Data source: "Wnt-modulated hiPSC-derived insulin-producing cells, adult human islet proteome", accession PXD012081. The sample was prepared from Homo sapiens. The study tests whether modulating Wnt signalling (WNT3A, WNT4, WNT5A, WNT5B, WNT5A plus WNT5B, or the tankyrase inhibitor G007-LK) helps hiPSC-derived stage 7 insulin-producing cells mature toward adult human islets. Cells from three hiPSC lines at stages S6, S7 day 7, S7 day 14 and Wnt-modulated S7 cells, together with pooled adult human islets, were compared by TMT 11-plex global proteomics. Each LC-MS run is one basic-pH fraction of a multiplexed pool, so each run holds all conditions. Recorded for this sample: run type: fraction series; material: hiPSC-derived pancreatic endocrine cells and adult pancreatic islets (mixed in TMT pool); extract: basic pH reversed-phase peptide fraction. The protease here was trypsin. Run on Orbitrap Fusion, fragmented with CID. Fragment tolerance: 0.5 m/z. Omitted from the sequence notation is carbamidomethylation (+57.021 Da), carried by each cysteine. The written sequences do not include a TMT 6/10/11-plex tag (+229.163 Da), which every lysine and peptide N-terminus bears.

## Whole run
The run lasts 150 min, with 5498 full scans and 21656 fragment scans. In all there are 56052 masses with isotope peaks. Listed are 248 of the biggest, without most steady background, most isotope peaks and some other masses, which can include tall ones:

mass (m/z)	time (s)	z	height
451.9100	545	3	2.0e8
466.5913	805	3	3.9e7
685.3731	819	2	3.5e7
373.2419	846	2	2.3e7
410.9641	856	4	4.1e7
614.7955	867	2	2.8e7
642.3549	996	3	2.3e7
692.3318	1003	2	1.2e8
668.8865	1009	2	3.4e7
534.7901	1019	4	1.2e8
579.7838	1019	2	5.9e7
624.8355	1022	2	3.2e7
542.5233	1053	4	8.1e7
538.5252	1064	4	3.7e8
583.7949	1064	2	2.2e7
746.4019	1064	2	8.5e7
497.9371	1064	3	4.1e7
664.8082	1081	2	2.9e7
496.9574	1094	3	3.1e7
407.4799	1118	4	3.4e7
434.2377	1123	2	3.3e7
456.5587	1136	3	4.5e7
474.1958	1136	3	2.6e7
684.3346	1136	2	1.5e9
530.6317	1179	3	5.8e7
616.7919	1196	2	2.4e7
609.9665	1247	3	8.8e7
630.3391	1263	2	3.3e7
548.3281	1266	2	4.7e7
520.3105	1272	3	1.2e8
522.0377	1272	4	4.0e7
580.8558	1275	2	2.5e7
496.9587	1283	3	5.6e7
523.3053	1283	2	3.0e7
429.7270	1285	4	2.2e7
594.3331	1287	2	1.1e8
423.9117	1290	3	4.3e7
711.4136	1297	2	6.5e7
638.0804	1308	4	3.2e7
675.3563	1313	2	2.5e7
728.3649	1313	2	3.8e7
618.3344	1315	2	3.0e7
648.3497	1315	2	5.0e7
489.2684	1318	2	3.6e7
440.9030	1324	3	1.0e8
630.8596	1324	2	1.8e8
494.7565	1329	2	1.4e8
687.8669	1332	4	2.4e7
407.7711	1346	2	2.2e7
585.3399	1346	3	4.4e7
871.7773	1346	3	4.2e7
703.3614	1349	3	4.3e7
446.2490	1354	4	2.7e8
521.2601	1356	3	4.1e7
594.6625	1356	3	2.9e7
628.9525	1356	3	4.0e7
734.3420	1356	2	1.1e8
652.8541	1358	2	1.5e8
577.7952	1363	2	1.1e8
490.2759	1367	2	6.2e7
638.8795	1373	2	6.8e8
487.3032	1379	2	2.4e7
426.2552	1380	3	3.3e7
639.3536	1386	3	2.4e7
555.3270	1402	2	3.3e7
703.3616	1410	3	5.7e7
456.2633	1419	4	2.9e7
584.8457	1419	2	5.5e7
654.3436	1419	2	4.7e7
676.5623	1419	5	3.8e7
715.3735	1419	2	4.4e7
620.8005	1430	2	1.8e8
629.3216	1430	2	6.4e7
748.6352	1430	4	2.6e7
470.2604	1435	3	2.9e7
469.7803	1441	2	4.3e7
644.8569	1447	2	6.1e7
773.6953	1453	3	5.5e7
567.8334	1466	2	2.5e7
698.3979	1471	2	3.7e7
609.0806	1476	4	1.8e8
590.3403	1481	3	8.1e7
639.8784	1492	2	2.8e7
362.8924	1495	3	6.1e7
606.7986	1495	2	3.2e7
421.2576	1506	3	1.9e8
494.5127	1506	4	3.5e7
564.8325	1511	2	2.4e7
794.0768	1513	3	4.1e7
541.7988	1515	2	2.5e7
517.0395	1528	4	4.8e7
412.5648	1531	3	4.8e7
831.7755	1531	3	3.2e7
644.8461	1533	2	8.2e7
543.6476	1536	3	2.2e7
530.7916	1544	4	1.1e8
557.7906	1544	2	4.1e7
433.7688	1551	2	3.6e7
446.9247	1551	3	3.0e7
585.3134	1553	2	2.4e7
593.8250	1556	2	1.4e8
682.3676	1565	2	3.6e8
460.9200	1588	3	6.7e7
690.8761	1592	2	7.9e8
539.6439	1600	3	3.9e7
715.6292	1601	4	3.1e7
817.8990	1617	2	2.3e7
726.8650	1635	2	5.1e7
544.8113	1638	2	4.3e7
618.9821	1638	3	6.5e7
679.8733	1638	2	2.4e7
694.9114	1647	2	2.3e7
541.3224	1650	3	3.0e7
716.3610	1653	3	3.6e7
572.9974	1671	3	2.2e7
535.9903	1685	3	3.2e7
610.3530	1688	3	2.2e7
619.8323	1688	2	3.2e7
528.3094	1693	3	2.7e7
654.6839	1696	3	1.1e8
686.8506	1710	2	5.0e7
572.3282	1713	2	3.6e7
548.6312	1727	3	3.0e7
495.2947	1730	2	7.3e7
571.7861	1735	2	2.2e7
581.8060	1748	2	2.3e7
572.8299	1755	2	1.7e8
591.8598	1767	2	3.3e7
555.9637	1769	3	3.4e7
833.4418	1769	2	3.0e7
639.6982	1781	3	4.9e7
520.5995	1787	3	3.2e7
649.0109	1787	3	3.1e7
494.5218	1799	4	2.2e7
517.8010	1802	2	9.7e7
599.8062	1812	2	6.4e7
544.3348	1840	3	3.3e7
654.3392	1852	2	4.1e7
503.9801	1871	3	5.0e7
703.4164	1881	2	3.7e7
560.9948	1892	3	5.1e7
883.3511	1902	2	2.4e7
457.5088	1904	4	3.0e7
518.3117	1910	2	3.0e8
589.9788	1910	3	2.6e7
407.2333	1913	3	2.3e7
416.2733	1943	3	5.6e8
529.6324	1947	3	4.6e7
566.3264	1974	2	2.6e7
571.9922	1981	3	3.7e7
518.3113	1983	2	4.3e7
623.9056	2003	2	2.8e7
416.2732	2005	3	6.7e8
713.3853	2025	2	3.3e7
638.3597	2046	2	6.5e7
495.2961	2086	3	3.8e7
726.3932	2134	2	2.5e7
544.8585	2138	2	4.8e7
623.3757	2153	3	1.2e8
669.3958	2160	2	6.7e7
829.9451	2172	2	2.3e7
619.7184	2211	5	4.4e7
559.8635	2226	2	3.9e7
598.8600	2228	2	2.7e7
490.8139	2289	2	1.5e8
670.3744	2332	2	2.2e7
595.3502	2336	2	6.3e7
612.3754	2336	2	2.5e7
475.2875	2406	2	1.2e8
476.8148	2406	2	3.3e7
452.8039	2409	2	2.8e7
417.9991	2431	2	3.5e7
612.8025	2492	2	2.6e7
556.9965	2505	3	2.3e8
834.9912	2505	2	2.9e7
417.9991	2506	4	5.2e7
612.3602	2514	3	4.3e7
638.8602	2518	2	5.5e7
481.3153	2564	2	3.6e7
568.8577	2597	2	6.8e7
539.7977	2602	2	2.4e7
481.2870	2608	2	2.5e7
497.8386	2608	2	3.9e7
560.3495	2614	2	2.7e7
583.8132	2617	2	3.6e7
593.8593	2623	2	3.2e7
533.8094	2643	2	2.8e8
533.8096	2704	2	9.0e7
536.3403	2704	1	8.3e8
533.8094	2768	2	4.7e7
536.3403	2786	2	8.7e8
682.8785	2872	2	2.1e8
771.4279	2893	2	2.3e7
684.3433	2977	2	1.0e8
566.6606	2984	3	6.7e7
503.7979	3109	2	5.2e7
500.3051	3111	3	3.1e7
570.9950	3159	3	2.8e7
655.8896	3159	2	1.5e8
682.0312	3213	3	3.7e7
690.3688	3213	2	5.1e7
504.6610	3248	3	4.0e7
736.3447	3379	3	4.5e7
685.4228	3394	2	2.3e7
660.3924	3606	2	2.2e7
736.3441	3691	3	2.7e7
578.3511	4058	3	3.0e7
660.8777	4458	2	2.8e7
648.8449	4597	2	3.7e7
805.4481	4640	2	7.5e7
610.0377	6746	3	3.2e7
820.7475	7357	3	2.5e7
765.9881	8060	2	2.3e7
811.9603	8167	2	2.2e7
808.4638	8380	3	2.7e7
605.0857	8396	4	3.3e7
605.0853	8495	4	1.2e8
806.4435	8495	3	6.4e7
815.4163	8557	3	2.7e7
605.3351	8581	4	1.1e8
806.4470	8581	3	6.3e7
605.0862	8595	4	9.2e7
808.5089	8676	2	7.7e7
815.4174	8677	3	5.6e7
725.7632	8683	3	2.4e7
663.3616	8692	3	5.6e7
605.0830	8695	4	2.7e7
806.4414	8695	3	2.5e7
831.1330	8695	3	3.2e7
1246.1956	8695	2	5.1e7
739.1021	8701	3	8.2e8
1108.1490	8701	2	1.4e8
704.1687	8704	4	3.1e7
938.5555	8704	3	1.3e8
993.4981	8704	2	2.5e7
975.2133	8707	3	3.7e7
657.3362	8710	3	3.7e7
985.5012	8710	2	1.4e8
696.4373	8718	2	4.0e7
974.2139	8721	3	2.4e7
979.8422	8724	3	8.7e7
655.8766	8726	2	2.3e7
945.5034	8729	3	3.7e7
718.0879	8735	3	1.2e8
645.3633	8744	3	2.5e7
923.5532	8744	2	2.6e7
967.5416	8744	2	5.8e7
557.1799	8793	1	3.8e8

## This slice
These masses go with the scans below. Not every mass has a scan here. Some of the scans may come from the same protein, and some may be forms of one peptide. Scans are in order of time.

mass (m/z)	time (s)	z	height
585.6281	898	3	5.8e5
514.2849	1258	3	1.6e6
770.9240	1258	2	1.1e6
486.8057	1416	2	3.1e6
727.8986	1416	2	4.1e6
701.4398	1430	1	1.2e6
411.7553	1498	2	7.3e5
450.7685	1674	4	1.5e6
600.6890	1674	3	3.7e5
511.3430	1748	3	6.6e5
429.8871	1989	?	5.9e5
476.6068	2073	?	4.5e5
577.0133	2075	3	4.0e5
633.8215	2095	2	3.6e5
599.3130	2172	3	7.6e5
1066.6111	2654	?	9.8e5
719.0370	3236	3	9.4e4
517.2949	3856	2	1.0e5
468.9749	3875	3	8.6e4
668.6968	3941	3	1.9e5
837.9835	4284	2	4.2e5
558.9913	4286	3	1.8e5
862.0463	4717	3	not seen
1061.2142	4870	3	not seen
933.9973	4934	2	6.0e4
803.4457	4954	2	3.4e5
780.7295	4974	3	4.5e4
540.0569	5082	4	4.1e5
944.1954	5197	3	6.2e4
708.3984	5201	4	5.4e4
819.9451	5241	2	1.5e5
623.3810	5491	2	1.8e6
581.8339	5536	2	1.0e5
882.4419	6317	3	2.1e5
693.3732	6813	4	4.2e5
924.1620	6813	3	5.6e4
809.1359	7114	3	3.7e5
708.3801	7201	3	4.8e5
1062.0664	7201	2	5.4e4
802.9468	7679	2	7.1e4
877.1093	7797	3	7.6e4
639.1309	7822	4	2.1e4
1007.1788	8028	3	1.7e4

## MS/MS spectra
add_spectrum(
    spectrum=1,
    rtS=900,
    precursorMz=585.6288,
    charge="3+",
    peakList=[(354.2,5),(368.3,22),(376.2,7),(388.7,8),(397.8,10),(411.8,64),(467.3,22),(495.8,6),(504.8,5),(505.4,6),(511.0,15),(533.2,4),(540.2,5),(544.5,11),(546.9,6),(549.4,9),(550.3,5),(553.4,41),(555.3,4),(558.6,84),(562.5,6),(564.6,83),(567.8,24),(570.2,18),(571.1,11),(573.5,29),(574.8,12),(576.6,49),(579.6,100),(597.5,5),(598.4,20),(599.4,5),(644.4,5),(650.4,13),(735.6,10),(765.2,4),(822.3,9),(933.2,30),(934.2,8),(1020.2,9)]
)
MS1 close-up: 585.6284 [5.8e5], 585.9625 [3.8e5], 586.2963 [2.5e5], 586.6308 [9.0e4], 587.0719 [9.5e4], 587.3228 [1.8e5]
Potential peptides:
1) VTPAHSPADAEM(ox)GAR (strong, 90%)
Source protein: Valine--tRNA ligase, mitochondrial (VARS2, Q5ST30)
Fragment assignments: {"b(5)²⁺": 368.3, "b(6)²⁺": 411.8, "y(9)²⁺": 467.3, "b(8)²⁺": 495.8, "y(10)²⁺": 511.0, "b(9)-H2O²⁺": 544.5, "b(9)²⁺": 553.4, "b(4)": 598.4, "b(4) isotope": 599.4, "b(11)-H2O²⁺": 644.4, "y(6)": 650.4, "b(5)": 735.6, "y(7)": 765.2, "b(6)": 822.3, "y(9)": 933.2, "y(9) isotope": 934.2}

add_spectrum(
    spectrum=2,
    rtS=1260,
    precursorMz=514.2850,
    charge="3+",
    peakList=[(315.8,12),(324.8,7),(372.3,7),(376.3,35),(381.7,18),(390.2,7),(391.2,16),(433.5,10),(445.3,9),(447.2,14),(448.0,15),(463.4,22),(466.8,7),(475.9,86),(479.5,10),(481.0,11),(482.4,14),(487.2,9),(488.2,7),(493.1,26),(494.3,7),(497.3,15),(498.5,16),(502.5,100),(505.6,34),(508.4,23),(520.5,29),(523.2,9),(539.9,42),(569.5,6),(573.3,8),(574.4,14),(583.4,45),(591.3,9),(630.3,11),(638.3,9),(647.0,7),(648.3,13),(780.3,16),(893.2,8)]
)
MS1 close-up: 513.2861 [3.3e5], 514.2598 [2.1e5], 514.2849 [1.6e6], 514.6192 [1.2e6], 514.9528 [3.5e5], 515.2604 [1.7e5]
Potential peptides:
1) NTSTM(ox)IGAGSK (very strong, 99%)
Source protein: Serine/threonine-protein kinase PAK 1 (PAK1, Q13153)
Fragment assignments: {"y(5)²⁺": 324.8, "y(6)-H2O²⁺": 372.3, "y(1)": 376.3, "y(6)²⁺ or b(5)-H2O²⁺": 381.7, "b(2) or y(2)-H2O": 445.3, "b(6)²⁺": 447.2, "y(2)": 463.4, "b(7)-H2O²⁺": 466.8, "b(7)²⁺": 475.9, "b(8)-H2O²⁺": 502.5, "y(8)²⁺": 505.6, "p-H2O³⁺": 508.4, "y(3)": 520.5, "b(9)²⁺": 539.9, "y(4)-H2O": 573.3, "b(10)-H2O²⁺ or y(4)-NH3": 574.4, "b(10)²⁺": 583.4, "y(4)": 591.3, "y(5)": 648.3, "b(5)": 780.3}

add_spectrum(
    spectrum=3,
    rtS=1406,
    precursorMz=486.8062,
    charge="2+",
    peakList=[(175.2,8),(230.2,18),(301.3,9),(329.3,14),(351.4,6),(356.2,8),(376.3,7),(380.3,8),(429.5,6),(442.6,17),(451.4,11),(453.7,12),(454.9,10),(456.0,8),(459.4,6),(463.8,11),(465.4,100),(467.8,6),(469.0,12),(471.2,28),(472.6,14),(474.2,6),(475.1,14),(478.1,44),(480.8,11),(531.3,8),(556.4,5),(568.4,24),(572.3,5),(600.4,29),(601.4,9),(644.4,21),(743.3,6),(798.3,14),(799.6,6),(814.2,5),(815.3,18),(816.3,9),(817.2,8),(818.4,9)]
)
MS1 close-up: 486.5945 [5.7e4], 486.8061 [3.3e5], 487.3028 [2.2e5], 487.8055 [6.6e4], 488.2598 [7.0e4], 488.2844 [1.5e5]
Potential peptides:
1) VLGTPTR (moderate, 80%)
2) something unlisted (very weak, 20%)
Source protein: Glycogen synthase kinase-3 beta (GSK3B, P49841) (or a close relative), if the peptide is right
Fragment assignments: {"y(1)": 175.2, "a(1)": 301.3, "b(1)": 329.3, "y(3)-NH3": 356.2, "y(4)": 474.2, "p-H2O²⁺": 478.1, "y(5)": 531.3, "b(4)": 600.4, "b(4) isotope": 601.4, "y(6)": 644.4}

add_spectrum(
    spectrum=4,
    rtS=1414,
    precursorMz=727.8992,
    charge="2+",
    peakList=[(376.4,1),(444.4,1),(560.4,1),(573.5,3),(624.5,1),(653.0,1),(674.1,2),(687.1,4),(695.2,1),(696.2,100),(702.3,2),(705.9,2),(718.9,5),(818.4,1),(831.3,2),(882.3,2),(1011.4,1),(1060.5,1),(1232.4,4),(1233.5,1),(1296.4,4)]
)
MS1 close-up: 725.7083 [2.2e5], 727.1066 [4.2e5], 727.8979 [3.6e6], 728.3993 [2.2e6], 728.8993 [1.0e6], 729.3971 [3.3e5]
Potential peptides:
1) TLEEEM(ox)TK (moderate, 65%)
2) something unlisted (very weak, 35%)
Source protein: Protein disulfide-isomerase (P4HB, P07237), if the peptide is right
Fragment assignments: {"y(1)": 376.4, "b(3)": 573.5, "b(4)": 702.3, "p-H2O²⁺": 718.9, "b(5)": 831.3}

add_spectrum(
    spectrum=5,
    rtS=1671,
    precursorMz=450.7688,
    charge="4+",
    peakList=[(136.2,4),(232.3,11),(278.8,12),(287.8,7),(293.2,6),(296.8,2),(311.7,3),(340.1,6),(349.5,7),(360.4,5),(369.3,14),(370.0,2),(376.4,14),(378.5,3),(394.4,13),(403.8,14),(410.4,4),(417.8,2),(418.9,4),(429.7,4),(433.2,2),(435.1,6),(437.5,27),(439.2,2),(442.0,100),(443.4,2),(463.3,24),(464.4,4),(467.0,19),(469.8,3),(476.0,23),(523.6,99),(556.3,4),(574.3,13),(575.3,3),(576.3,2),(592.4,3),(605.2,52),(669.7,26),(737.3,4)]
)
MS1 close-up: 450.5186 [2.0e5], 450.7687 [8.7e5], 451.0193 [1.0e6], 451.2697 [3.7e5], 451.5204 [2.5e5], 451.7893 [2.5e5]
Potential peptides:
1) ARHPQLLYESK (very strong, 99%)
Source protein: Casein kinase I isoform alpha (CSNK1A1, P48729)
Fragment assignments: {"Y immonium": 136.2, "y(2)²⁺": 232.3, "y(3)²⁺": 296.8, "y(1)": 376.4, "b(8)³⁺": 403.8, "b(5)²⁺": 410.4, "y(2)": 463.3, "y(2) isotope": 464.4, "b(6)²⁺": 467.0, "b(10)³⁺": 476.0, "b(7)²⁺": 523.6, "y(3)-H2O": 574.3, "y(3)": 592.4, "b(8)²⁺": 605.2, "b(9)²⁺": 669.7}

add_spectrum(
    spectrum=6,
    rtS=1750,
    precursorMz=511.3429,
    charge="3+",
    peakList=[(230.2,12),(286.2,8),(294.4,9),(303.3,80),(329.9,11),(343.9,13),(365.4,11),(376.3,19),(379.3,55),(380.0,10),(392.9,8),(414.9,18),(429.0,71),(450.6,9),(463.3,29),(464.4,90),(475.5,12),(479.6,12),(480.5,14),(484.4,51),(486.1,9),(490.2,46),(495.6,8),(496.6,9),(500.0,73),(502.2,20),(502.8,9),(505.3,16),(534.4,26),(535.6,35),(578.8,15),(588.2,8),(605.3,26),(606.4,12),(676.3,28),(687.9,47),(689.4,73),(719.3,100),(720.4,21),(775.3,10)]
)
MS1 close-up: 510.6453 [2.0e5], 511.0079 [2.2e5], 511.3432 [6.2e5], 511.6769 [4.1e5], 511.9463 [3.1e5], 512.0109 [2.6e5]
Potential peptides:
1) KVAVAAASK (very strong, 99%)
Source protein: Cellular retinoic acid-binding protein 1 (CRABP1, P29762)
Fragment assignments: {"b(1)²⁺ or y(4)-H2O²⁺": 294.4, "y(4)²⁺": 303.3, "b(2)²⁺": 343.9, "y(1)": 376.3, "b(4)²⁺": 429.0, "y(2)": 463.3, "b(5)²⁺": 464.4, "b(6)²⁺": 500.0, "p-H2O³⁺": 505.3, "y(3)": 534.4, "b(7)²⁺": 535.6, "b(8)²⁺": 578.8, "y(4)": 605.3, "y(4) isotope": 606.4, "y(5)": 676.3, "y(6)": 775.3}

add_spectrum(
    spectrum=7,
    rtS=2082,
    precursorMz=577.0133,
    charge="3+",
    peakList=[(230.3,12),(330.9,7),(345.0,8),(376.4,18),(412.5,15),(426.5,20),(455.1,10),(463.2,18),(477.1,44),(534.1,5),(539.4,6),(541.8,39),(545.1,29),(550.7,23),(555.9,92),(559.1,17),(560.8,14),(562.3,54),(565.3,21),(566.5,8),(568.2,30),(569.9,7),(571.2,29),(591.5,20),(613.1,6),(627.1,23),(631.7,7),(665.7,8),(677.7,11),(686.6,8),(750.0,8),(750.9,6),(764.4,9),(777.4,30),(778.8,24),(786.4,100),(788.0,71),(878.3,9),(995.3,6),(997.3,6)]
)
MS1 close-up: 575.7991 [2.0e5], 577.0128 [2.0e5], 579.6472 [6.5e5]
Potential peptides:
1) KTYTWNTK (very strong, 99%)
Source protein: Pre-mRNA-processing factor 40 homolog A (PRPF40A, O75400)
Fragment assignments: {"b(2)²⁺": 345.0, "y(1)": 376.4, "b(3)²⁺": 426.5, "b(4)²⁺": 477.1, "b(5)-H2O²⁺": 560.8, "b(5)²⁺": 569.9, "p-H2O³⁺": 571.2, "y(3)": 591.5, "b(6)²⁺": 627.1, "b(7)²⁺": 677.7, "y(4)": 777.4, "y(5)": 878.3}

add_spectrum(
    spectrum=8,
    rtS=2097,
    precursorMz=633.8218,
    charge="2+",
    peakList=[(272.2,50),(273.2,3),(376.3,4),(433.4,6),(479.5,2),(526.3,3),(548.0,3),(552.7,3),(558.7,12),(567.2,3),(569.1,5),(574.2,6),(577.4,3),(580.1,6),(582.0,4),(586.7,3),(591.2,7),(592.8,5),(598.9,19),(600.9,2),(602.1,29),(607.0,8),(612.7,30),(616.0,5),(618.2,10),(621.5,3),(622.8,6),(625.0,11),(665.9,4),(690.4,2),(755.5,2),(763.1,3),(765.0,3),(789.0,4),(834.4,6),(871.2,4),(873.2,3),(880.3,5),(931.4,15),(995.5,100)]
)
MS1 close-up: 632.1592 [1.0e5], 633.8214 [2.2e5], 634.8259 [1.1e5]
Potential peptides:
1) LQM(ox)FDDPR (strong, 90%)
Source protein: Kinesin-like protein KIF11 (KIF11, P52732)
Fragment assignments: {"y(2)": 272.2, "b(3)": 618.2, "p-H2O²⁺": 625.0, "b(5)": 880.3, "b(6)": 995.5}

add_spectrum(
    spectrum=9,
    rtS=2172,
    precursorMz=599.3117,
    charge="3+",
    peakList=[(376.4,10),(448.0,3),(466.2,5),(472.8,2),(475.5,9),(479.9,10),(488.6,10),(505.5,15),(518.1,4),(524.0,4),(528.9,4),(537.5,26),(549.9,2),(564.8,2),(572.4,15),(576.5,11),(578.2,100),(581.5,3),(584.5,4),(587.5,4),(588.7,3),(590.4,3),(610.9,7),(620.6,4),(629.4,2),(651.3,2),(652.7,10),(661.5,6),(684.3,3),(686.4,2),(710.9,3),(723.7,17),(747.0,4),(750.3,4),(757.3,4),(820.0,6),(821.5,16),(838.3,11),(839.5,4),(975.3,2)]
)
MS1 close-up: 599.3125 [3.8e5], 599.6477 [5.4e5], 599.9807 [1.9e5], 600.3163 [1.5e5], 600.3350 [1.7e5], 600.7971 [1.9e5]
Potential peptides:
1) NCM(ox)VAHDFTVK (very strong, 99%)
Source protein: Insulin receptor (INSR, P06213)
Fragment assignments: {"y(1)": 376.4, "y(2)": 475.5, "b(6)²⁺": 479.9, "y(6)²⁺": 488.6, "y(7)²⁺": 524.0, "b(7)²⁺": 537.5, "y(3)": 576.5, "b(8)²⁺": 610.9, "b(3)": 651.3, "b(9)-H2O²⁺": 652.7, "b(9)²⁺": 661.5, "b(10)²⁺": 710.9, "y(4)": 723.7, "b(5)": 821.5}

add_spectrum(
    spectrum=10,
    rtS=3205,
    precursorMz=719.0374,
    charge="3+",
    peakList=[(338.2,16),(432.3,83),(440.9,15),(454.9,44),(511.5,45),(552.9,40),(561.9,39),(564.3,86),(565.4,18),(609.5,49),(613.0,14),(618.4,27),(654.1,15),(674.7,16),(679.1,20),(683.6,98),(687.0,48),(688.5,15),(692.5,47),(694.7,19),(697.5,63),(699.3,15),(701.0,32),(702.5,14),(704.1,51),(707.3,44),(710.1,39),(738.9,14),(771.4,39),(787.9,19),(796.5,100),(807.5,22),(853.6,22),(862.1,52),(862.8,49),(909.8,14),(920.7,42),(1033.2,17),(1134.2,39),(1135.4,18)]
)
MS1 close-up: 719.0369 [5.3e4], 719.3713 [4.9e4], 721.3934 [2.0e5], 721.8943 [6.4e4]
Potential peptides:
1) SDPNQHLTIIQDPEYR (very strong, 99%)
Source protein: Glycogen debranching enzyme (AGL, P35573)
Fragment assignments: {"y(2)": 338.2, "b(2)": 432.3, "b(6)²⁺": 454.9, "b(8)²⁺": 561.9, "y(4)": 564.3, "y(4) isotope": 565.4, "b(9)²⁺": 618.4, "y(5)": 679.1, "b(11)²⁺": 738.9, "b(5)": 771.4, "b(12)-NH3²⁺ or b(12)-H2O²⁺": 787.9, "b(12)²⁺": 796.5, "y(6)": 807.5, "y(14)-H2O²⁺": 853.6, "y(14)²⁺": 862.8, "b(14)²⁺": 909.8}

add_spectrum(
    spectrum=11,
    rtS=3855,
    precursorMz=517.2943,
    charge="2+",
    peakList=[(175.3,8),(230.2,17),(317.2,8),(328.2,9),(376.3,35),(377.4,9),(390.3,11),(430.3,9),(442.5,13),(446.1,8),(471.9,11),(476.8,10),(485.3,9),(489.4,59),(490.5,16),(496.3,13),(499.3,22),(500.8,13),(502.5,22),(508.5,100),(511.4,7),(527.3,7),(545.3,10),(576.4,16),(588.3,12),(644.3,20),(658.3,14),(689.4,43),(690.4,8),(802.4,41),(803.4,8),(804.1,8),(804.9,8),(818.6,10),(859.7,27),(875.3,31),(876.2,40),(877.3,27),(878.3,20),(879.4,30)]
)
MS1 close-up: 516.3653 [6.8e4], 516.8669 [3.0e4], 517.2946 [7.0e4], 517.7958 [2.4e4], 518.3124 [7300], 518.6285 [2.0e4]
Potential peptides: no reliable match

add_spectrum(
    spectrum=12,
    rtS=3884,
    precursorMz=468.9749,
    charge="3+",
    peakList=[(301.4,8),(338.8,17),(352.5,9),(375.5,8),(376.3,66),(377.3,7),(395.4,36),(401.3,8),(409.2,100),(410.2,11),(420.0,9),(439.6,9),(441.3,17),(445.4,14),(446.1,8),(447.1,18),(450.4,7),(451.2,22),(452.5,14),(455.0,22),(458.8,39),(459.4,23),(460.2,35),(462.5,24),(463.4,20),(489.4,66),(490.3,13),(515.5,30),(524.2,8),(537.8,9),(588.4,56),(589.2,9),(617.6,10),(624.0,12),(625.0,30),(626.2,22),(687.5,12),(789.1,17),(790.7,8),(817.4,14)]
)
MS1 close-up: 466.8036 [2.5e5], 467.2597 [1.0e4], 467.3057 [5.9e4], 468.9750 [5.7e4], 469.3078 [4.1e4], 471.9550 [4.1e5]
Potential peptides:
1) RGNFLVLK (very strong, 99%)
Source protein: Zinc phosphodiesterase ELAC protein 2 (ELAC2, Q9BQ52)
Fragment assignments: {"y(1)": 376.3, "y(1) isotope": 377.3, "b(5)²⁺": 409.2, "b(6)²⁺": 458.8, "y(2)": 489.4, "y(2) isotope": 490.3, "b(7)²⁺": 515.5, "y(3)": 588.4, "b(5)": 817.4}

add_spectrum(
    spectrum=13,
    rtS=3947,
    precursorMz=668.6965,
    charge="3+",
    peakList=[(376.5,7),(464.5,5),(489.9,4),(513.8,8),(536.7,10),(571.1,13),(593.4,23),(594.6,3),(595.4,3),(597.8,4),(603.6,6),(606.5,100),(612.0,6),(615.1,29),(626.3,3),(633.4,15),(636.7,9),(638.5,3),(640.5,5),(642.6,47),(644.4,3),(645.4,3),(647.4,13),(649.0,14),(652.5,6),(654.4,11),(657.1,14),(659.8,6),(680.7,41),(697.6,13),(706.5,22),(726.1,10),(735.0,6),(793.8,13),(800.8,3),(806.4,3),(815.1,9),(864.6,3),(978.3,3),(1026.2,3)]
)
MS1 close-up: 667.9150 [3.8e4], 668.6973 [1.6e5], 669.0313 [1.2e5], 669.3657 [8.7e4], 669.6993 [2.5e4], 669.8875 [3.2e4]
Potential peptides:
1) HEVQFGVNAISGCK (very strong, 99%)
Source protein: Tectonic-3 (TCTN3, Q6NUS6)
Fragment assignments: {"y(1)": 376.5, "y(2)": 536.7, "b(8)²⁺": 571.1, "y(3)": 593.4, "y(3) isotope": 594.6, "b(9)²⁺": 606.5, "y(4)": 680.7, "b(11)²⁺ or b(4)-NH3": 706.5, "b(12)-H2O²⁺": 726.1, "y(5)": 793.8, "b(13)²⁺": 815.1, "y(6)": 864.6}

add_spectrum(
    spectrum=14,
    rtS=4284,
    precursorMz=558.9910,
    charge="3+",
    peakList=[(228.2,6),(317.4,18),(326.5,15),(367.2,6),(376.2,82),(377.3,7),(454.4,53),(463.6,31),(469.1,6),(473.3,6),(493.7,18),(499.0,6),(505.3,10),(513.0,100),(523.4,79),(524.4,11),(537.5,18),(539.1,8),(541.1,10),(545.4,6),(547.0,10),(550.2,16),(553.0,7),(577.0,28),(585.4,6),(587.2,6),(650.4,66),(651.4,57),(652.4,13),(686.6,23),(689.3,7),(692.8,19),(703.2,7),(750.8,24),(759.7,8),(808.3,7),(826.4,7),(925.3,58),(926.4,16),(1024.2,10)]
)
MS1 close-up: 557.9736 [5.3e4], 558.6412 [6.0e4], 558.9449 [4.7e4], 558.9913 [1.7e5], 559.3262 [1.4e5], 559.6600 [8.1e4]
Potential peptides:
1) MRGFGFVQFK (strong, 90%)
Source protein: RNA-binding protein 28 (RBM28, Q9NW13)
Fragment assignments: {"y(3)²⁺": 326.5, "y(1)": 376.2, "y(1) isotope": 377.3, "b(6)-H2O²⁺": 454.4, "b(6)²⁺": 463.6, "y(2)-H2O": 505.3, "b(7)²⁺": 513.0, "y(2)": 523.4, "y(2) isotope": 524.4, "p-H2O³⁺": 553.0, "b(8)²⁺": 577.0, "b(9)²⁺": 650.4, "b(4)-H2O": 703.2, "b(6)": 925.3, "b(6) isotope": 926.4}

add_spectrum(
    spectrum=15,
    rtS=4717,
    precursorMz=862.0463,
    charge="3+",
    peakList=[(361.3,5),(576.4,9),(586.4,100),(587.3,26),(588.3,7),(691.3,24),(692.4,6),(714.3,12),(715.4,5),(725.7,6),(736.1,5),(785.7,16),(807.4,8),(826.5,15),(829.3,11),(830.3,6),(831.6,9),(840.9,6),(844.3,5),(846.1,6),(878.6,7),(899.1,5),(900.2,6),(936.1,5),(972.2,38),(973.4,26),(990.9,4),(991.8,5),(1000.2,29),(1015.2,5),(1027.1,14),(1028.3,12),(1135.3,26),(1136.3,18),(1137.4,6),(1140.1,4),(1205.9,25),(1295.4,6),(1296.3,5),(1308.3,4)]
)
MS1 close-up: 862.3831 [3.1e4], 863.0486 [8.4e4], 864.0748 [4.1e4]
Potential peptides:
1) SCVDPALYCNCDADQPQWR (very strong, 99%)
Source protein: Contactin-associated protein 1 (CNTNAP1, P78357)
Fragment assignments: {"y(2)": 361.3, "b(3)": 576.4, "y(4)": 586.4, "y(4) isotope": 587.3, "b(4)": 691.3, "b(4) isotope": 692.4, "y(5)": 714.3, "y(5) isotope": 715.4, "b(11)²⁺": 785.7, "y(6)": 829.3, "y(6) isotope": 830.3, "y(14)²⁺": 899.1, "y(7)": 900.2, "b(14)²⁺": 936.1, "b(7)": 972.2, "b(15)-H2O²⁺": 990.9, "b(15)²⁺": 1000.2, "y(8)": 1015.2, "b(8)": 1135.3, "b(8) isotope": 1136.3, "b(18)²⁺": 1205.9, "b(9)": 1295.4, "b(9) isotope": 1296.3}

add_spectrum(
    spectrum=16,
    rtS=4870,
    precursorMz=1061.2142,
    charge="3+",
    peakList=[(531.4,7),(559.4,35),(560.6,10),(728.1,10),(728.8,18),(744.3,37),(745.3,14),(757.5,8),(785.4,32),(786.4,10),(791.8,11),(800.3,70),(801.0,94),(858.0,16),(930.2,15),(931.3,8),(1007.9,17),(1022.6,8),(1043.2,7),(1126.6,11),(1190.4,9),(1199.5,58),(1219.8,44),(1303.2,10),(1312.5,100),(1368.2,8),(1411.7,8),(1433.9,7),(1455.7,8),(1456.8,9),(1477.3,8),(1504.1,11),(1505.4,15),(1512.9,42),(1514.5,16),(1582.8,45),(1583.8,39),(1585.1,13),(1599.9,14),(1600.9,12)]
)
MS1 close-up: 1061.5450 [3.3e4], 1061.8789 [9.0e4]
Potential peptides:
1) SLEPEPQQSLEDGSPAKGEPSQAWR (strong, 90%)
Source protein: Protein HID1 (HID1, Q8IV36)
Fragment assignments: {"a(3)": 531.4, "b(3)": 559.4, "b(3) isotope": 560.6, "y(11)²⁺": 728.8, "y(6)": 744.3, "y(6) isotope": 745.3, "a(5)": 757.5, "b(5)": 785.4, "b(5) isotope": 786.4, "y(14)²⁺": 858.0, "y(8)": 930.2, "y(8) isotope": 931.3, "y(17)²⁺": 1022.6, "b(17)²⁺": 1126.6, "y(20)-H2O²⁺": 1190.4, "y(20)²⁺": 1199.5, "b(19)²⁺": 1219.8, "y(22)²⁺": 1312.5, "y(23)-NH3²⁺ or y(23)-H2O²⁺": 1368.2, "b(23)²⁺": 1411.7, "y(11)": 1455.7, "y(11) isotope": 1456.8, "b(24)²⁺": 1504.1, "b(12)": 1582.8, "b(12) isotope": 1583.8, "y(13)": 1599.9, "y(13) isotope": 1600.9}

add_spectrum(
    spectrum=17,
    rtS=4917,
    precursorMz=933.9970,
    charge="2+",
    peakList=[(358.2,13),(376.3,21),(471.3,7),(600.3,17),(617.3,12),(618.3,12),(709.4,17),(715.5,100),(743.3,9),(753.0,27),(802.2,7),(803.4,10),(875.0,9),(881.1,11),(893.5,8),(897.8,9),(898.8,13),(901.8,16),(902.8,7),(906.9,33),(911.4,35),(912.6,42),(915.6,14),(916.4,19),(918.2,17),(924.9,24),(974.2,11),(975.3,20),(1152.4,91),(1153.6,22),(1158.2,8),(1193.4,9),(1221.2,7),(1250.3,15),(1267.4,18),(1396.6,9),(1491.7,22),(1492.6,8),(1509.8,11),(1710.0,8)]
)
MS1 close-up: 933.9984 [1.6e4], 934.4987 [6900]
Potential peptides:
1) QLEN(deam)SLNEFGEK (very strong, 99%)
Source protein: Threonine--tRNA ligase 1, cytoplasmic (TARS1, P26639)
Fragment assignments: {"b(1)": 358.2, "y(1)": 376.3, "b(2)": 471.3, "b(3)": 600.3, "y(4)": 709.4, "b(4)": 715.5, "b(5)": 802.2, "b(6)": 915.6, "p-H2O²⁺": 924.9, "y(8)": 1152.4, "y(8) isotope": 1153.6, "y(9)": 1267.4, "y(10)": 1396.6, "b(11)": 1491.7, "b(11) isotope": 1492.6, "y(11)": 1509.8}

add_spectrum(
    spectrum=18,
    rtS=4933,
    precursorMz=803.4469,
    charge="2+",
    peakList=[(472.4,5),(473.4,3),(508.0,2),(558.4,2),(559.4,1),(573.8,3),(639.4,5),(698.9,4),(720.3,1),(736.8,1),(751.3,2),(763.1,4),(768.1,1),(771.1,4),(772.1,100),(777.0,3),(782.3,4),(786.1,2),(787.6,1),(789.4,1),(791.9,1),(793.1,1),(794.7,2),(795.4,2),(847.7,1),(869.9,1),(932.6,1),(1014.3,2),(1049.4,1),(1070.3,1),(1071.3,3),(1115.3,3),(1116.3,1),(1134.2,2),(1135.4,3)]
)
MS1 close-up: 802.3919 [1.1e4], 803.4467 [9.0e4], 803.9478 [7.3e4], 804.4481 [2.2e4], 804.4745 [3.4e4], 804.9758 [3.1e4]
Potential peptides:
1) SNLM(ox)VATGDLAIR (weak, 45%)
2) something unlisted (weak, 55%)
Source protein: Condensin complex subunit 1 (NCAPD2, Q15021), if the peptide is right
Fragment assignments: {"y(4)": 472.4}

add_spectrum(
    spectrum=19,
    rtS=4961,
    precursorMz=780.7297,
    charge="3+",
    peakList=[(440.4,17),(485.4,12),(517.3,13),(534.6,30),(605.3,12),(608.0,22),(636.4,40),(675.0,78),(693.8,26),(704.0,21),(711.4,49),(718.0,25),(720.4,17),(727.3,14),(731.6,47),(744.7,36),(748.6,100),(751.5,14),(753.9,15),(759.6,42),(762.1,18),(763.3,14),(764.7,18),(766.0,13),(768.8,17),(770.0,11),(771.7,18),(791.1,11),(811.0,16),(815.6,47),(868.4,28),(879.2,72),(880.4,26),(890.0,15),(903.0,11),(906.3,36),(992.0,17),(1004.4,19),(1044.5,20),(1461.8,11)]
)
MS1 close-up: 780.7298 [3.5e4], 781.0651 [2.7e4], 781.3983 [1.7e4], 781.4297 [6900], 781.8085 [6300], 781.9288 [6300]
Potential peptides:
1) ALAPEPPVSQELPCSSEGSR (strong, 90%)
Source protein: Transcription factor E4F1 (E4F1, Q66K89)
Fragment assignments: {"y(8)²⁺": 440.4, "b(3)": 485.4, "b(11)²⁺": 675.0, "b(5)": 711.4, "b(12)²⁺": 731.6, "y(15)²⁺": 815.6, "y(8)": 879.2, "y(9)": 992.0, "b(8)": 1004.4, "b(12)": 1461.8}

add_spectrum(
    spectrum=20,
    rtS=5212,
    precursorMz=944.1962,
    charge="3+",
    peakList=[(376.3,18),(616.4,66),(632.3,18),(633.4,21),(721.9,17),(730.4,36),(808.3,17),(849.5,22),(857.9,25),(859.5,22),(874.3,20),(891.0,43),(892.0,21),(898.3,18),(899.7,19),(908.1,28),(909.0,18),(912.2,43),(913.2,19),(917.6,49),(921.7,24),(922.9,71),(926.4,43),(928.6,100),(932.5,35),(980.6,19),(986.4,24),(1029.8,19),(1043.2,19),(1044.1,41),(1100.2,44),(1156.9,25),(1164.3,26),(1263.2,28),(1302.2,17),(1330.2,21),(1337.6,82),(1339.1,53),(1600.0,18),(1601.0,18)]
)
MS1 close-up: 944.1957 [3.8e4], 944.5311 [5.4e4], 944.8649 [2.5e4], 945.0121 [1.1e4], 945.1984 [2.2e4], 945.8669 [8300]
Potential peptides:
1) CENIQKPLSSVQENIQQK (very strong, 99%)
Source protein: Kinesin-like protein KIF11 (KIF11, P52732)
Fragment assignments: {"y(1)": 376.3, "b(6)²⁺": 616.4, "y(3)": 632.3, "b(3)": 633.4, "b(10)²⁺": 808.3, "b(11)²⁺": 857.9, "y(5)": 859.5, "b(5)": 874.3, "b(13)²⁺": 986.4, "y(14)²⁺": 1043.2, "y(16)²⁺": 1156.9, "b(16)²⁺": 1164.3, "y(12)": 1600.0, "y(12) isotope": 1601.0}

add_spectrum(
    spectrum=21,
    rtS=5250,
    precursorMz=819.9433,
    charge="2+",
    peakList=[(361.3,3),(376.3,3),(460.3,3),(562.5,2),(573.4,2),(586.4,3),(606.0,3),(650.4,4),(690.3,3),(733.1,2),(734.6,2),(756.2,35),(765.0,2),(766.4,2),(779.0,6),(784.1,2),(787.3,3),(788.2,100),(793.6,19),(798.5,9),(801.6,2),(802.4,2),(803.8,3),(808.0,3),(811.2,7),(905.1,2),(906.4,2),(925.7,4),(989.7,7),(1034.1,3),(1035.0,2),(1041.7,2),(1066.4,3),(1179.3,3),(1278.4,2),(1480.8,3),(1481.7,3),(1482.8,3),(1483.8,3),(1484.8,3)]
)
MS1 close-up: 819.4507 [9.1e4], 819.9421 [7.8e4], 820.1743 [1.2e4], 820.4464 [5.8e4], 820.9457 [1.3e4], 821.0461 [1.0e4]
Potential peptides:
1) TVLM(ox)LADQM(ox)ISR (strong, 90%)
Source protein: Casein kinase I isoform alpha (CSNK1A1, P48729) (or a close relative)
Fragment assignments: {"y(5)": 650.4, "b(4)": 690.3, "b(5)": 803.8, "p-H2O²⁺": 811.2, "b(7)": 989.7}

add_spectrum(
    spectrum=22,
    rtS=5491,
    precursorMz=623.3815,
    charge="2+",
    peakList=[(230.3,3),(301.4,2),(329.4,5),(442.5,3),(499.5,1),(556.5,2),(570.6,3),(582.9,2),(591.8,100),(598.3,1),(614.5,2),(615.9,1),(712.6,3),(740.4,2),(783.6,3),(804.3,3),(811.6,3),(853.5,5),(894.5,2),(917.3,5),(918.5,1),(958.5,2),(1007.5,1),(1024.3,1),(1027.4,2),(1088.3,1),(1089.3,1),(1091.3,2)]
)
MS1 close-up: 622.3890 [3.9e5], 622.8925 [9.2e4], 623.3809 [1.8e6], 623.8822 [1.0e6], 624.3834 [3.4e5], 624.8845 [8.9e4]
Potential peptides:
1) VLGVNVM(ox)LR (strong, 90%)
Source protein: Cellular retinoic acid-binding protein 2 (CRABP2, P29373)
Fragment assignments: {"a(1)": 301.4, "b(1)": 329.4, "b(2)": 442.5, "a(4)": 570.6, "p-H2O²⁺": 614.5, "b(5)": 712.6, "a(6)": 783.6, "y(7)": 804.3, "b(6)": 811.6}

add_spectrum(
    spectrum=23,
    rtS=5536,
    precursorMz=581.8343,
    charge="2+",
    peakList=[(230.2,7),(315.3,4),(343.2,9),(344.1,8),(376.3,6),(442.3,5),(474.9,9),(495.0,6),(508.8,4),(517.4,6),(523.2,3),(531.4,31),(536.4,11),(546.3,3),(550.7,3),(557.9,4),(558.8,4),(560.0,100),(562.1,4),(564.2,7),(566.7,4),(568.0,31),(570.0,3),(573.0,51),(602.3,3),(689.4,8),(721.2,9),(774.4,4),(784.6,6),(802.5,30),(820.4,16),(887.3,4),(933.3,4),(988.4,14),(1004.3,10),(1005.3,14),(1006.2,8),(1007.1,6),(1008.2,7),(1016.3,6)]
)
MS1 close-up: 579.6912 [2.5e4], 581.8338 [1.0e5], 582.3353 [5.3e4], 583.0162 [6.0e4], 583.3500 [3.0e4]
Potential peptides:
1) LVCSLWR (very strong, 99%)
Source protein: F-box only protein 6 (FBXO6, Q9NRD1) (or a close relative)
Fragment assignments: {"a(1)": 315.3, "b(1)": 343.2, "b(2)": 442.3, "p-H2O²⁺": 573.0, "b(3)": 602.3, "b(4)": 689.4, "y(5)": 721.2, "b(5)-H2O": 784.6, "b(5)": 802.5, "y(6)": 820.4, "b(6)": 988.4}

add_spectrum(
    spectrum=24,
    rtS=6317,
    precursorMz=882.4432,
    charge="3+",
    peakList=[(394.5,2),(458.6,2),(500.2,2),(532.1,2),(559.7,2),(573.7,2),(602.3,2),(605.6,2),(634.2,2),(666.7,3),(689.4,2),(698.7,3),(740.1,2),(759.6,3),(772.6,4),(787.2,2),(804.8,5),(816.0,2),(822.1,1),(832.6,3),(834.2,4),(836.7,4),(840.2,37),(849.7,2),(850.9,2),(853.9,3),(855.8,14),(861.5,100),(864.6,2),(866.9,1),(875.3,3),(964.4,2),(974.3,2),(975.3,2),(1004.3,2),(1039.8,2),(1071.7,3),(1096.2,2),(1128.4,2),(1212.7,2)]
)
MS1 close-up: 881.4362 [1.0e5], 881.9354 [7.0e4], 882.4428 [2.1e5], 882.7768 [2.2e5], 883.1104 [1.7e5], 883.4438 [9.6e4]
Potential peptides:
1) KAEQM(ox)FGEM(ox)EVWNAISER (strong, 90%)
Source protein: Pre-mRNA-processing factor 40 homolog A (PRPF40A, O75400)
Fragment assignments: {"y(7)": 875.3, "y(8)": 974.3, "b(14)²⁺": 1071.7}

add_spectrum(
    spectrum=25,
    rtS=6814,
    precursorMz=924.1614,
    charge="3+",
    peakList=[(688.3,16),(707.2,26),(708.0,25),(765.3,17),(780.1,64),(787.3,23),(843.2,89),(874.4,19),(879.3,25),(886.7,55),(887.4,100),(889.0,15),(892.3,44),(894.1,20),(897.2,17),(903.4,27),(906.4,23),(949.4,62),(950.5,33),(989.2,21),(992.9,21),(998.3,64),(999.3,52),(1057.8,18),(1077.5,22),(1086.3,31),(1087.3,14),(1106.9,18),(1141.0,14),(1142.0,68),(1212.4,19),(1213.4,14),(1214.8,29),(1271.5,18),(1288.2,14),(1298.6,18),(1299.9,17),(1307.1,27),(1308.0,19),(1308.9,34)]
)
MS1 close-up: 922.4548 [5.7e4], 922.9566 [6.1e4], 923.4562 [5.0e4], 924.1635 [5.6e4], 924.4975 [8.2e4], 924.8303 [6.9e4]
Potential peptides:
1) ICNAVSPDKDVDGFHVINVGR (very strong, 99%)
Source protein: Bifunctional methylenetetrahydrofolate dehydrogenase/cyclohydrolase, mitochondrial (MTHFD2, P13995)
Fragment assignments: {"b(4)": 688.3, "b(10)²⁺": 780.1, "b(5)": 787.3, "y(13)²⁺": 843.2, "b(6)": 874.4, "b(12)²⁺": 887.4, "b(13)-H2O²⁺": 906.4, "y(15)²⁺": 949.4, "b(14)²⁺": 989.2, "y(16)²⁺": 992.9, "y(9)": 998.3, "y(9) isotope": 999.3, "b(15)²⁺": 1057.8, "y(18)²⁺": 1077.5, "b(8)": 1086.3, "b(8) isotope": 1087.3, "b(16)²⁺": 1106.9, "y(11)": 1212.4, "y(11) isotope": 1213.4, "y(20)²⁺": 1214.8, "b(20)²⁺": 1298.6}

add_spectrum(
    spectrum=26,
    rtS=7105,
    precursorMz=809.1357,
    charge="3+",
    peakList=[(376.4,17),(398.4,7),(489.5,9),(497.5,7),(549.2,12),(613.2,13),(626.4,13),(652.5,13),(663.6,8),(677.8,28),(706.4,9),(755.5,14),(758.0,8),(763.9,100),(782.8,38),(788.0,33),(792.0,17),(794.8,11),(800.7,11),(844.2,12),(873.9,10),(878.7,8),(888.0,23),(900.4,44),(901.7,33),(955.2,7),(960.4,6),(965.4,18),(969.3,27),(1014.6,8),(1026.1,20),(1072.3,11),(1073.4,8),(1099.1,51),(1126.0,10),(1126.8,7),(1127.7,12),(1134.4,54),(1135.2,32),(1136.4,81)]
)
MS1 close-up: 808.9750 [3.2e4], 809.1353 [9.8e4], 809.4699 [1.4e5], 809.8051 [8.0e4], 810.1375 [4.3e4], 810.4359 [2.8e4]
Potential peptides:
1) PAVEIKQEGDTFYIK (very strong, 99%)
Source protein: Cellular retinoic acid-binding protein 2 (CRABP2, P29373)
Fragment assignments: {"y(1)": 376.4, "b(2)": 398.4, "y(2)": 489.5, "b(3)": 497.5, "b(6)²⁺": 549.2, "b(7)²⁺": 613.2, "b(4)": 626.4, "y(3)": 652.5, "b(8)²⁺": 677.8, "b(9)²⁺": 706.4, "b(10)²⁺": 763.9, "y(10)²⁺": 844.2, "b(12)-H2O²⁺": 878.7, "b(12)²⁺": 888.0, "y(5) or y(11)²⁺": 900.4, "y(12)²⁺": 965.4, "b(13)²⁺": 969.3, "y(13)²⁺": 1014.6}

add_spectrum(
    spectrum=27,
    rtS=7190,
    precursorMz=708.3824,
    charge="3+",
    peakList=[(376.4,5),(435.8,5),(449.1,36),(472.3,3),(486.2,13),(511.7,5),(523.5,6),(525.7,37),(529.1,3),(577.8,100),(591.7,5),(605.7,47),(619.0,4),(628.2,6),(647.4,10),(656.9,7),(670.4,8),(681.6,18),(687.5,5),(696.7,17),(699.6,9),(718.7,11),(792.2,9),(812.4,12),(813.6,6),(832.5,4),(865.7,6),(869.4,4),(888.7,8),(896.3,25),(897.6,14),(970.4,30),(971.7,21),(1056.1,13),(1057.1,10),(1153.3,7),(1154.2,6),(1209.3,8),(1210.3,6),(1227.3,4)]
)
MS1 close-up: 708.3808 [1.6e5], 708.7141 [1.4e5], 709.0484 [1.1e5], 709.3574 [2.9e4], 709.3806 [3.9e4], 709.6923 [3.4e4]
Potential peptides:
1) VIEQLGTPCPEFM(ox)K (very strong, 99%)
Source protein: Mitogen-activated protein kinase 8 (MAPK8, P45983) (or a close relative)
Fragment assignments: {"y(5)²⁺": 449.1, "b(7)²⁺": 486.2, "y(7)²⁺": 577.8, "y(9)-H2O²⁺": 647.4, "y(3)": 670.4, "b(11)-H2O²⁺ or b(11)-NH3²⁺": 718.7, "b(12)-H2O²⁺ or b(12)-NH3²⁺": 792.2, "b(5)": 812.4, "b(5) isotope": 813.6, "b(6)": 869.4, "y(5)": 896.3, "y(13)²⁺": 897.6, "b(7)": 970.4, "y(6)": 1056.1, "y(6) isotope": 1057.1, "y(7)": 1153.3, "y(7) isotope": 1154.2}

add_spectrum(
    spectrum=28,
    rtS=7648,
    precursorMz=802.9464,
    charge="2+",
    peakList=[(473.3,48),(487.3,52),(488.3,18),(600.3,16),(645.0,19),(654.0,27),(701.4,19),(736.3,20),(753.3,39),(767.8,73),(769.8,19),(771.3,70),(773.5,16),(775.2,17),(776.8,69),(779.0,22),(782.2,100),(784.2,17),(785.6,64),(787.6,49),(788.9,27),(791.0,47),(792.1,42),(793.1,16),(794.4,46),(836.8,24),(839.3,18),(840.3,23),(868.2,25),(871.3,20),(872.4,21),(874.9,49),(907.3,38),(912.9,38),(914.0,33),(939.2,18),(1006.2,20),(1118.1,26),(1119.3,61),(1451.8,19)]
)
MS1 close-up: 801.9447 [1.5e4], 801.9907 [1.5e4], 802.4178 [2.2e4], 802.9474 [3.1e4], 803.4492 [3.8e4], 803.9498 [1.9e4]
Potential peptides:
1) AADIAEALYSVPR (weak, 50%)
2) VNRPGCRCK (very weak, 5%)
3) something unlisted (weak, 45%)
The fragments do not clearly separate these candidates.
Source protein: Transcription factor COE3 (EBF3, Q9H4W6) (or a close relative), if the peptide is right
Fragment assignments under the best match: {"b(3)": 487.3, "b(3) isotope": 488.3, "b(4)": 600.3, "b(7)": 871.3}

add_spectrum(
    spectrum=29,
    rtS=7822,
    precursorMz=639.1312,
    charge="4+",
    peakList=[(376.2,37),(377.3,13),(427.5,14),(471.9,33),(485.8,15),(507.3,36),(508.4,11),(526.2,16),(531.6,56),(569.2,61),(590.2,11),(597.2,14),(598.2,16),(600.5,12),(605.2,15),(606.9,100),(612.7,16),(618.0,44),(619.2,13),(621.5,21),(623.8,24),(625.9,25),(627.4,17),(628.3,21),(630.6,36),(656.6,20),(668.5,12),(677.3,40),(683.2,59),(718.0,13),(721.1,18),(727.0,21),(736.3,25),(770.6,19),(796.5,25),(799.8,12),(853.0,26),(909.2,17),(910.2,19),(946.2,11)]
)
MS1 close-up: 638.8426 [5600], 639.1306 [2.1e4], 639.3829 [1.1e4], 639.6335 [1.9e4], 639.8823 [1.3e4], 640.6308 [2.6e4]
Potential peptides:
1) RQTVLDKYELLTQMK (strong, 95%)
Source protein: Vacuolar protein sorting-associated protein 37A (VPS37A, Q8NEZ2)
Fragment assignments: {"y(1)": 376.2, "y(1) isotope": 377.3, "b(6)²⁺": 471.9, "y(2)": 507.3, "y(2) isotope": 508.4, "b(9)³⁺": 531.6, "b(10)³⁺": 569.2, "b(3)-NH3": 598.2, "b(11)³⁺": 606.9, "y(8)²⁺": 628.3, "b(13)³⁺": 683.2, "b(14)³⁺": 727.0, "y(4)": 736.3, "b(9)²⁺": 796.5, "b(10)²⁺": 853.0}

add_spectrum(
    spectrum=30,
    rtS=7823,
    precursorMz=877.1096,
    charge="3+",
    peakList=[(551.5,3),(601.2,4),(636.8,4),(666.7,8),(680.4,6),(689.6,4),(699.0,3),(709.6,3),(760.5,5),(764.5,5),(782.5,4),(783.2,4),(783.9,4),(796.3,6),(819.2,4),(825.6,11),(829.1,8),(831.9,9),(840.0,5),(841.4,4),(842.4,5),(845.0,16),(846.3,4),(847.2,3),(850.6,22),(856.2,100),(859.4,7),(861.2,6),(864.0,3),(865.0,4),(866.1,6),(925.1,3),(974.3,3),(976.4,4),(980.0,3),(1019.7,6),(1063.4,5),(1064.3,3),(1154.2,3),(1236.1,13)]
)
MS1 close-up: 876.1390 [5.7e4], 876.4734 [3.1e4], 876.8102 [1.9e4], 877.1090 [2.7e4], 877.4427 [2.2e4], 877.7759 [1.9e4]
Potential peptides:
1) KAEQMFGEM(ox)EVWNAISER (very weak, 35%)
2) KAEQM(ox)FGEMEVWNAISER (very weak, 25%)
3) something unlisted (weak, 40%)
The peaks do not settle the modification site.
Source protein: Pre-mRNA-processing factor 40 homolog A (PRPF40A, O75400), if the peptide is right
Fragment assignments under the best match: {"y(6)": 689.6}

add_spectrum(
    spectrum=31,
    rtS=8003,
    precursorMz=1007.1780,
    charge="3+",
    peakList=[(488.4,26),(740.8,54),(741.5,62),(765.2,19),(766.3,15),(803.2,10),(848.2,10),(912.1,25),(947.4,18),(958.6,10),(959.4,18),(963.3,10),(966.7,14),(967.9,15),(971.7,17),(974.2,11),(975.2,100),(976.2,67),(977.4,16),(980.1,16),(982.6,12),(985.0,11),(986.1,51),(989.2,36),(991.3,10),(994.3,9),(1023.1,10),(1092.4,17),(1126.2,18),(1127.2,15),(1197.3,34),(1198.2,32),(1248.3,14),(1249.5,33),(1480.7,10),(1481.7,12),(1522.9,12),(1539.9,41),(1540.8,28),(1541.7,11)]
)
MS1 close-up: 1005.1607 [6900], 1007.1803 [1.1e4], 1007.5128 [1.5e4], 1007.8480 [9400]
Potential peptides:
1) AGSNEDPILAPSGTPPPTIPPDETFGGR (weak, 60%)
2) something unlisted (weak, 40%)
Source protein: Proline-, glutamic acid- and leucine-rich protein 1 (PELP1, Q8IZL8), if the peptide is right
Fragment assignments: {"y(14)²⁺": 740.8, "b(6)": 803.2, "y(18)²⁺": 912.1, "y(19)²⁺": 947.4, "b(18)²⁺": 966.7, "y(9)": 975.2, "y(9) isotope": 976.2, "b(19)²⁺": 1023.1, "b(9)": 1126.2, "b(9) isotope": 1127.2, "b(10)": 1197.3, "y(14)": 1480.7}

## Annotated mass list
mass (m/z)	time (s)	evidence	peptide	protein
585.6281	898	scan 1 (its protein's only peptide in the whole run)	VTPAHSPADAEM(ox)GAR	VARS2 (rests on one peptide)
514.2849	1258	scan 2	NTSTM(ox)IGAGSK	PAK1
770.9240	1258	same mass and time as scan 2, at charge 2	NTSTM(ox)IGAGSK	PAK1
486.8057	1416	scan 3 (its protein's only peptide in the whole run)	VLGTPTR (uncertain)	GSK3B (or a close relative), if the peptide is right (rests on one peptide)
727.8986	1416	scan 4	TLEEEM(ox)TK (uncertain)	P4HB, if the peptide is right
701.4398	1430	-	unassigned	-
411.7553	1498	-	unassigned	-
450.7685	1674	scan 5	ARHPQLLYESK	CSNK1A1
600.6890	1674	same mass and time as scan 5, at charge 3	ARHPQLLYESK	CSNK1A1
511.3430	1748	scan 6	KVAVAAASK	CRABP1
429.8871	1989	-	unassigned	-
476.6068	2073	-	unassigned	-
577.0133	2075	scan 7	KTYTWNTK	PRPF40A
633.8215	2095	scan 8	LQM(ox)FDDPR	KIF11
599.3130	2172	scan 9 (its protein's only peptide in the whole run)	NCM(ox)VAHDFTVK	INSR (rests on one peptide)
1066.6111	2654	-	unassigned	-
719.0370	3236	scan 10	SDPNQHLTIIQDPEYR	AGL
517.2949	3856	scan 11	unassigned	-
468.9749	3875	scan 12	RGNFLVLK	ELAC2
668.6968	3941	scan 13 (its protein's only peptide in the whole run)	HEVQFGVNAISGCK	TCTN3 (rests on one peptide)
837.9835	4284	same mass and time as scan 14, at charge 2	MRGFGFVQFK	RBM28
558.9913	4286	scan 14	MRGFGFVQFK	RBM28
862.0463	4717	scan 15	SCVDPALYCNCDADQPQWR	CNTNAP1
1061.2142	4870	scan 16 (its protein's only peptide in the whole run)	SLEPEPQQSLEDGSPAKGEPSQAWR	HID1 (rests on one peptide)
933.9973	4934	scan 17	QLEN(deam)SLNEFGEK	TARS1
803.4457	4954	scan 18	SNLM(ox)VATGDLAIR (only a guess)	NCAPD2, if the peptide is right
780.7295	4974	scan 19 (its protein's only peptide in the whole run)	ALAPEPPVSQELPCSSEGSR	E4F1 (rests on one peptide)
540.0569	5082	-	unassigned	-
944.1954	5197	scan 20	CENIQKPLSSVQENIQQK	KIF11
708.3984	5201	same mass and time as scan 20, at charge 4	CENIQKPLSSVQENIQQK	KIF11
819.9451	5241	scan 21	TVLM(ox)LADQM(ox)ISR	CSNK1A1 (or a close relative)
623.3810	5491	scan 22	VLGVNVM(ox)LR	CRABP2
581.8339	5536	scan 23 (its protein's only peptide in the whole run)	LVCSLWR	FBXO6 (or a close relative) (rests on one peptide)
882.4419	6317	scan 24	KAEQM(ox)FGEM(ox)EVWNAISER	PRPF40A
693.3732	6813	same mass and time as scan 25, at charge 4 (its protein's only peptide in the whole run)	ICNAVSPDKDVDGFHVINVGR	MTHFD2 (rests on one peptide)
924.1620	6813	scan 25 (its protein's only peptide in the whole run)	ICNAVSPDKDVDGFHVINVGR	MTHFD2 (rests on one peptide)
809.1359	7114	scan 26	PAVEIKQEGDTFYIK	CRABP2
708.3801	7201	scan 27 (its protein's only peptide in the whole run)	VIEQLGTPCPEFM(ox)K	MAPK8 (or a close relative) (rests on one peptide)
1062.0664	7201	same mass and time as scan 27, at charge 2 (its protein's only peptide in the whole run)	VIEQLGTPCPEFM(ox)K	MAPK8 (or a close relative) (rests on one peptide)
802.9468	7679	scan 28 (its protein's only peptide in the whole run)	AADIAEALYSVPR (uncertain)	EBF3 (or a close relative), if the peptide is right (rests on one peptide)
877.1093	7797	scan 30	KAEQMFGEM(ox)EVWNAISER (only a guess)	PRPF40A, if the peptide is right
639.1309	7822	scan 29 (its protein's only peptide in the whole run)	RQTVLDKYELLTQMK	VPS37A (rests on one peptide)
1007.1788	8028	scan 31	AGSNEDPILAPSGTPPPTIPPDETFGGR (uncertain)	PELP1, if the peptide is right

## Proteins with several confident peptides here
- Scans 5 and 21: 2 peptides of Casein kinase I isoform alpha (CSNK1A1, P48729). These scans cover residues 52-62 and 112-123 of its 337 residues. 1 of the peptides could also come from a close relative.
- Scans 7 and 24: 2 peptides of Pre-mRNA-processing factor 40 homolog A (PRPF40A, O75400). These scans cover residues 386-393 and 485-502 of its 957 residues. Scan 30 may belong here too.
- Scans 8 and 20: 2 peptides of Kinesin-like protein KIF11 (KIF11, P52732). These scans cover residues 182-189 and 740-757 of its 1056 residues.
- Scans 22 and 26: 2 peptides of Cellular retinoic acid-binding protein 2 (CRABP2, P29373). These scans cover residues 22-30 and 40-54 of its 138 residues.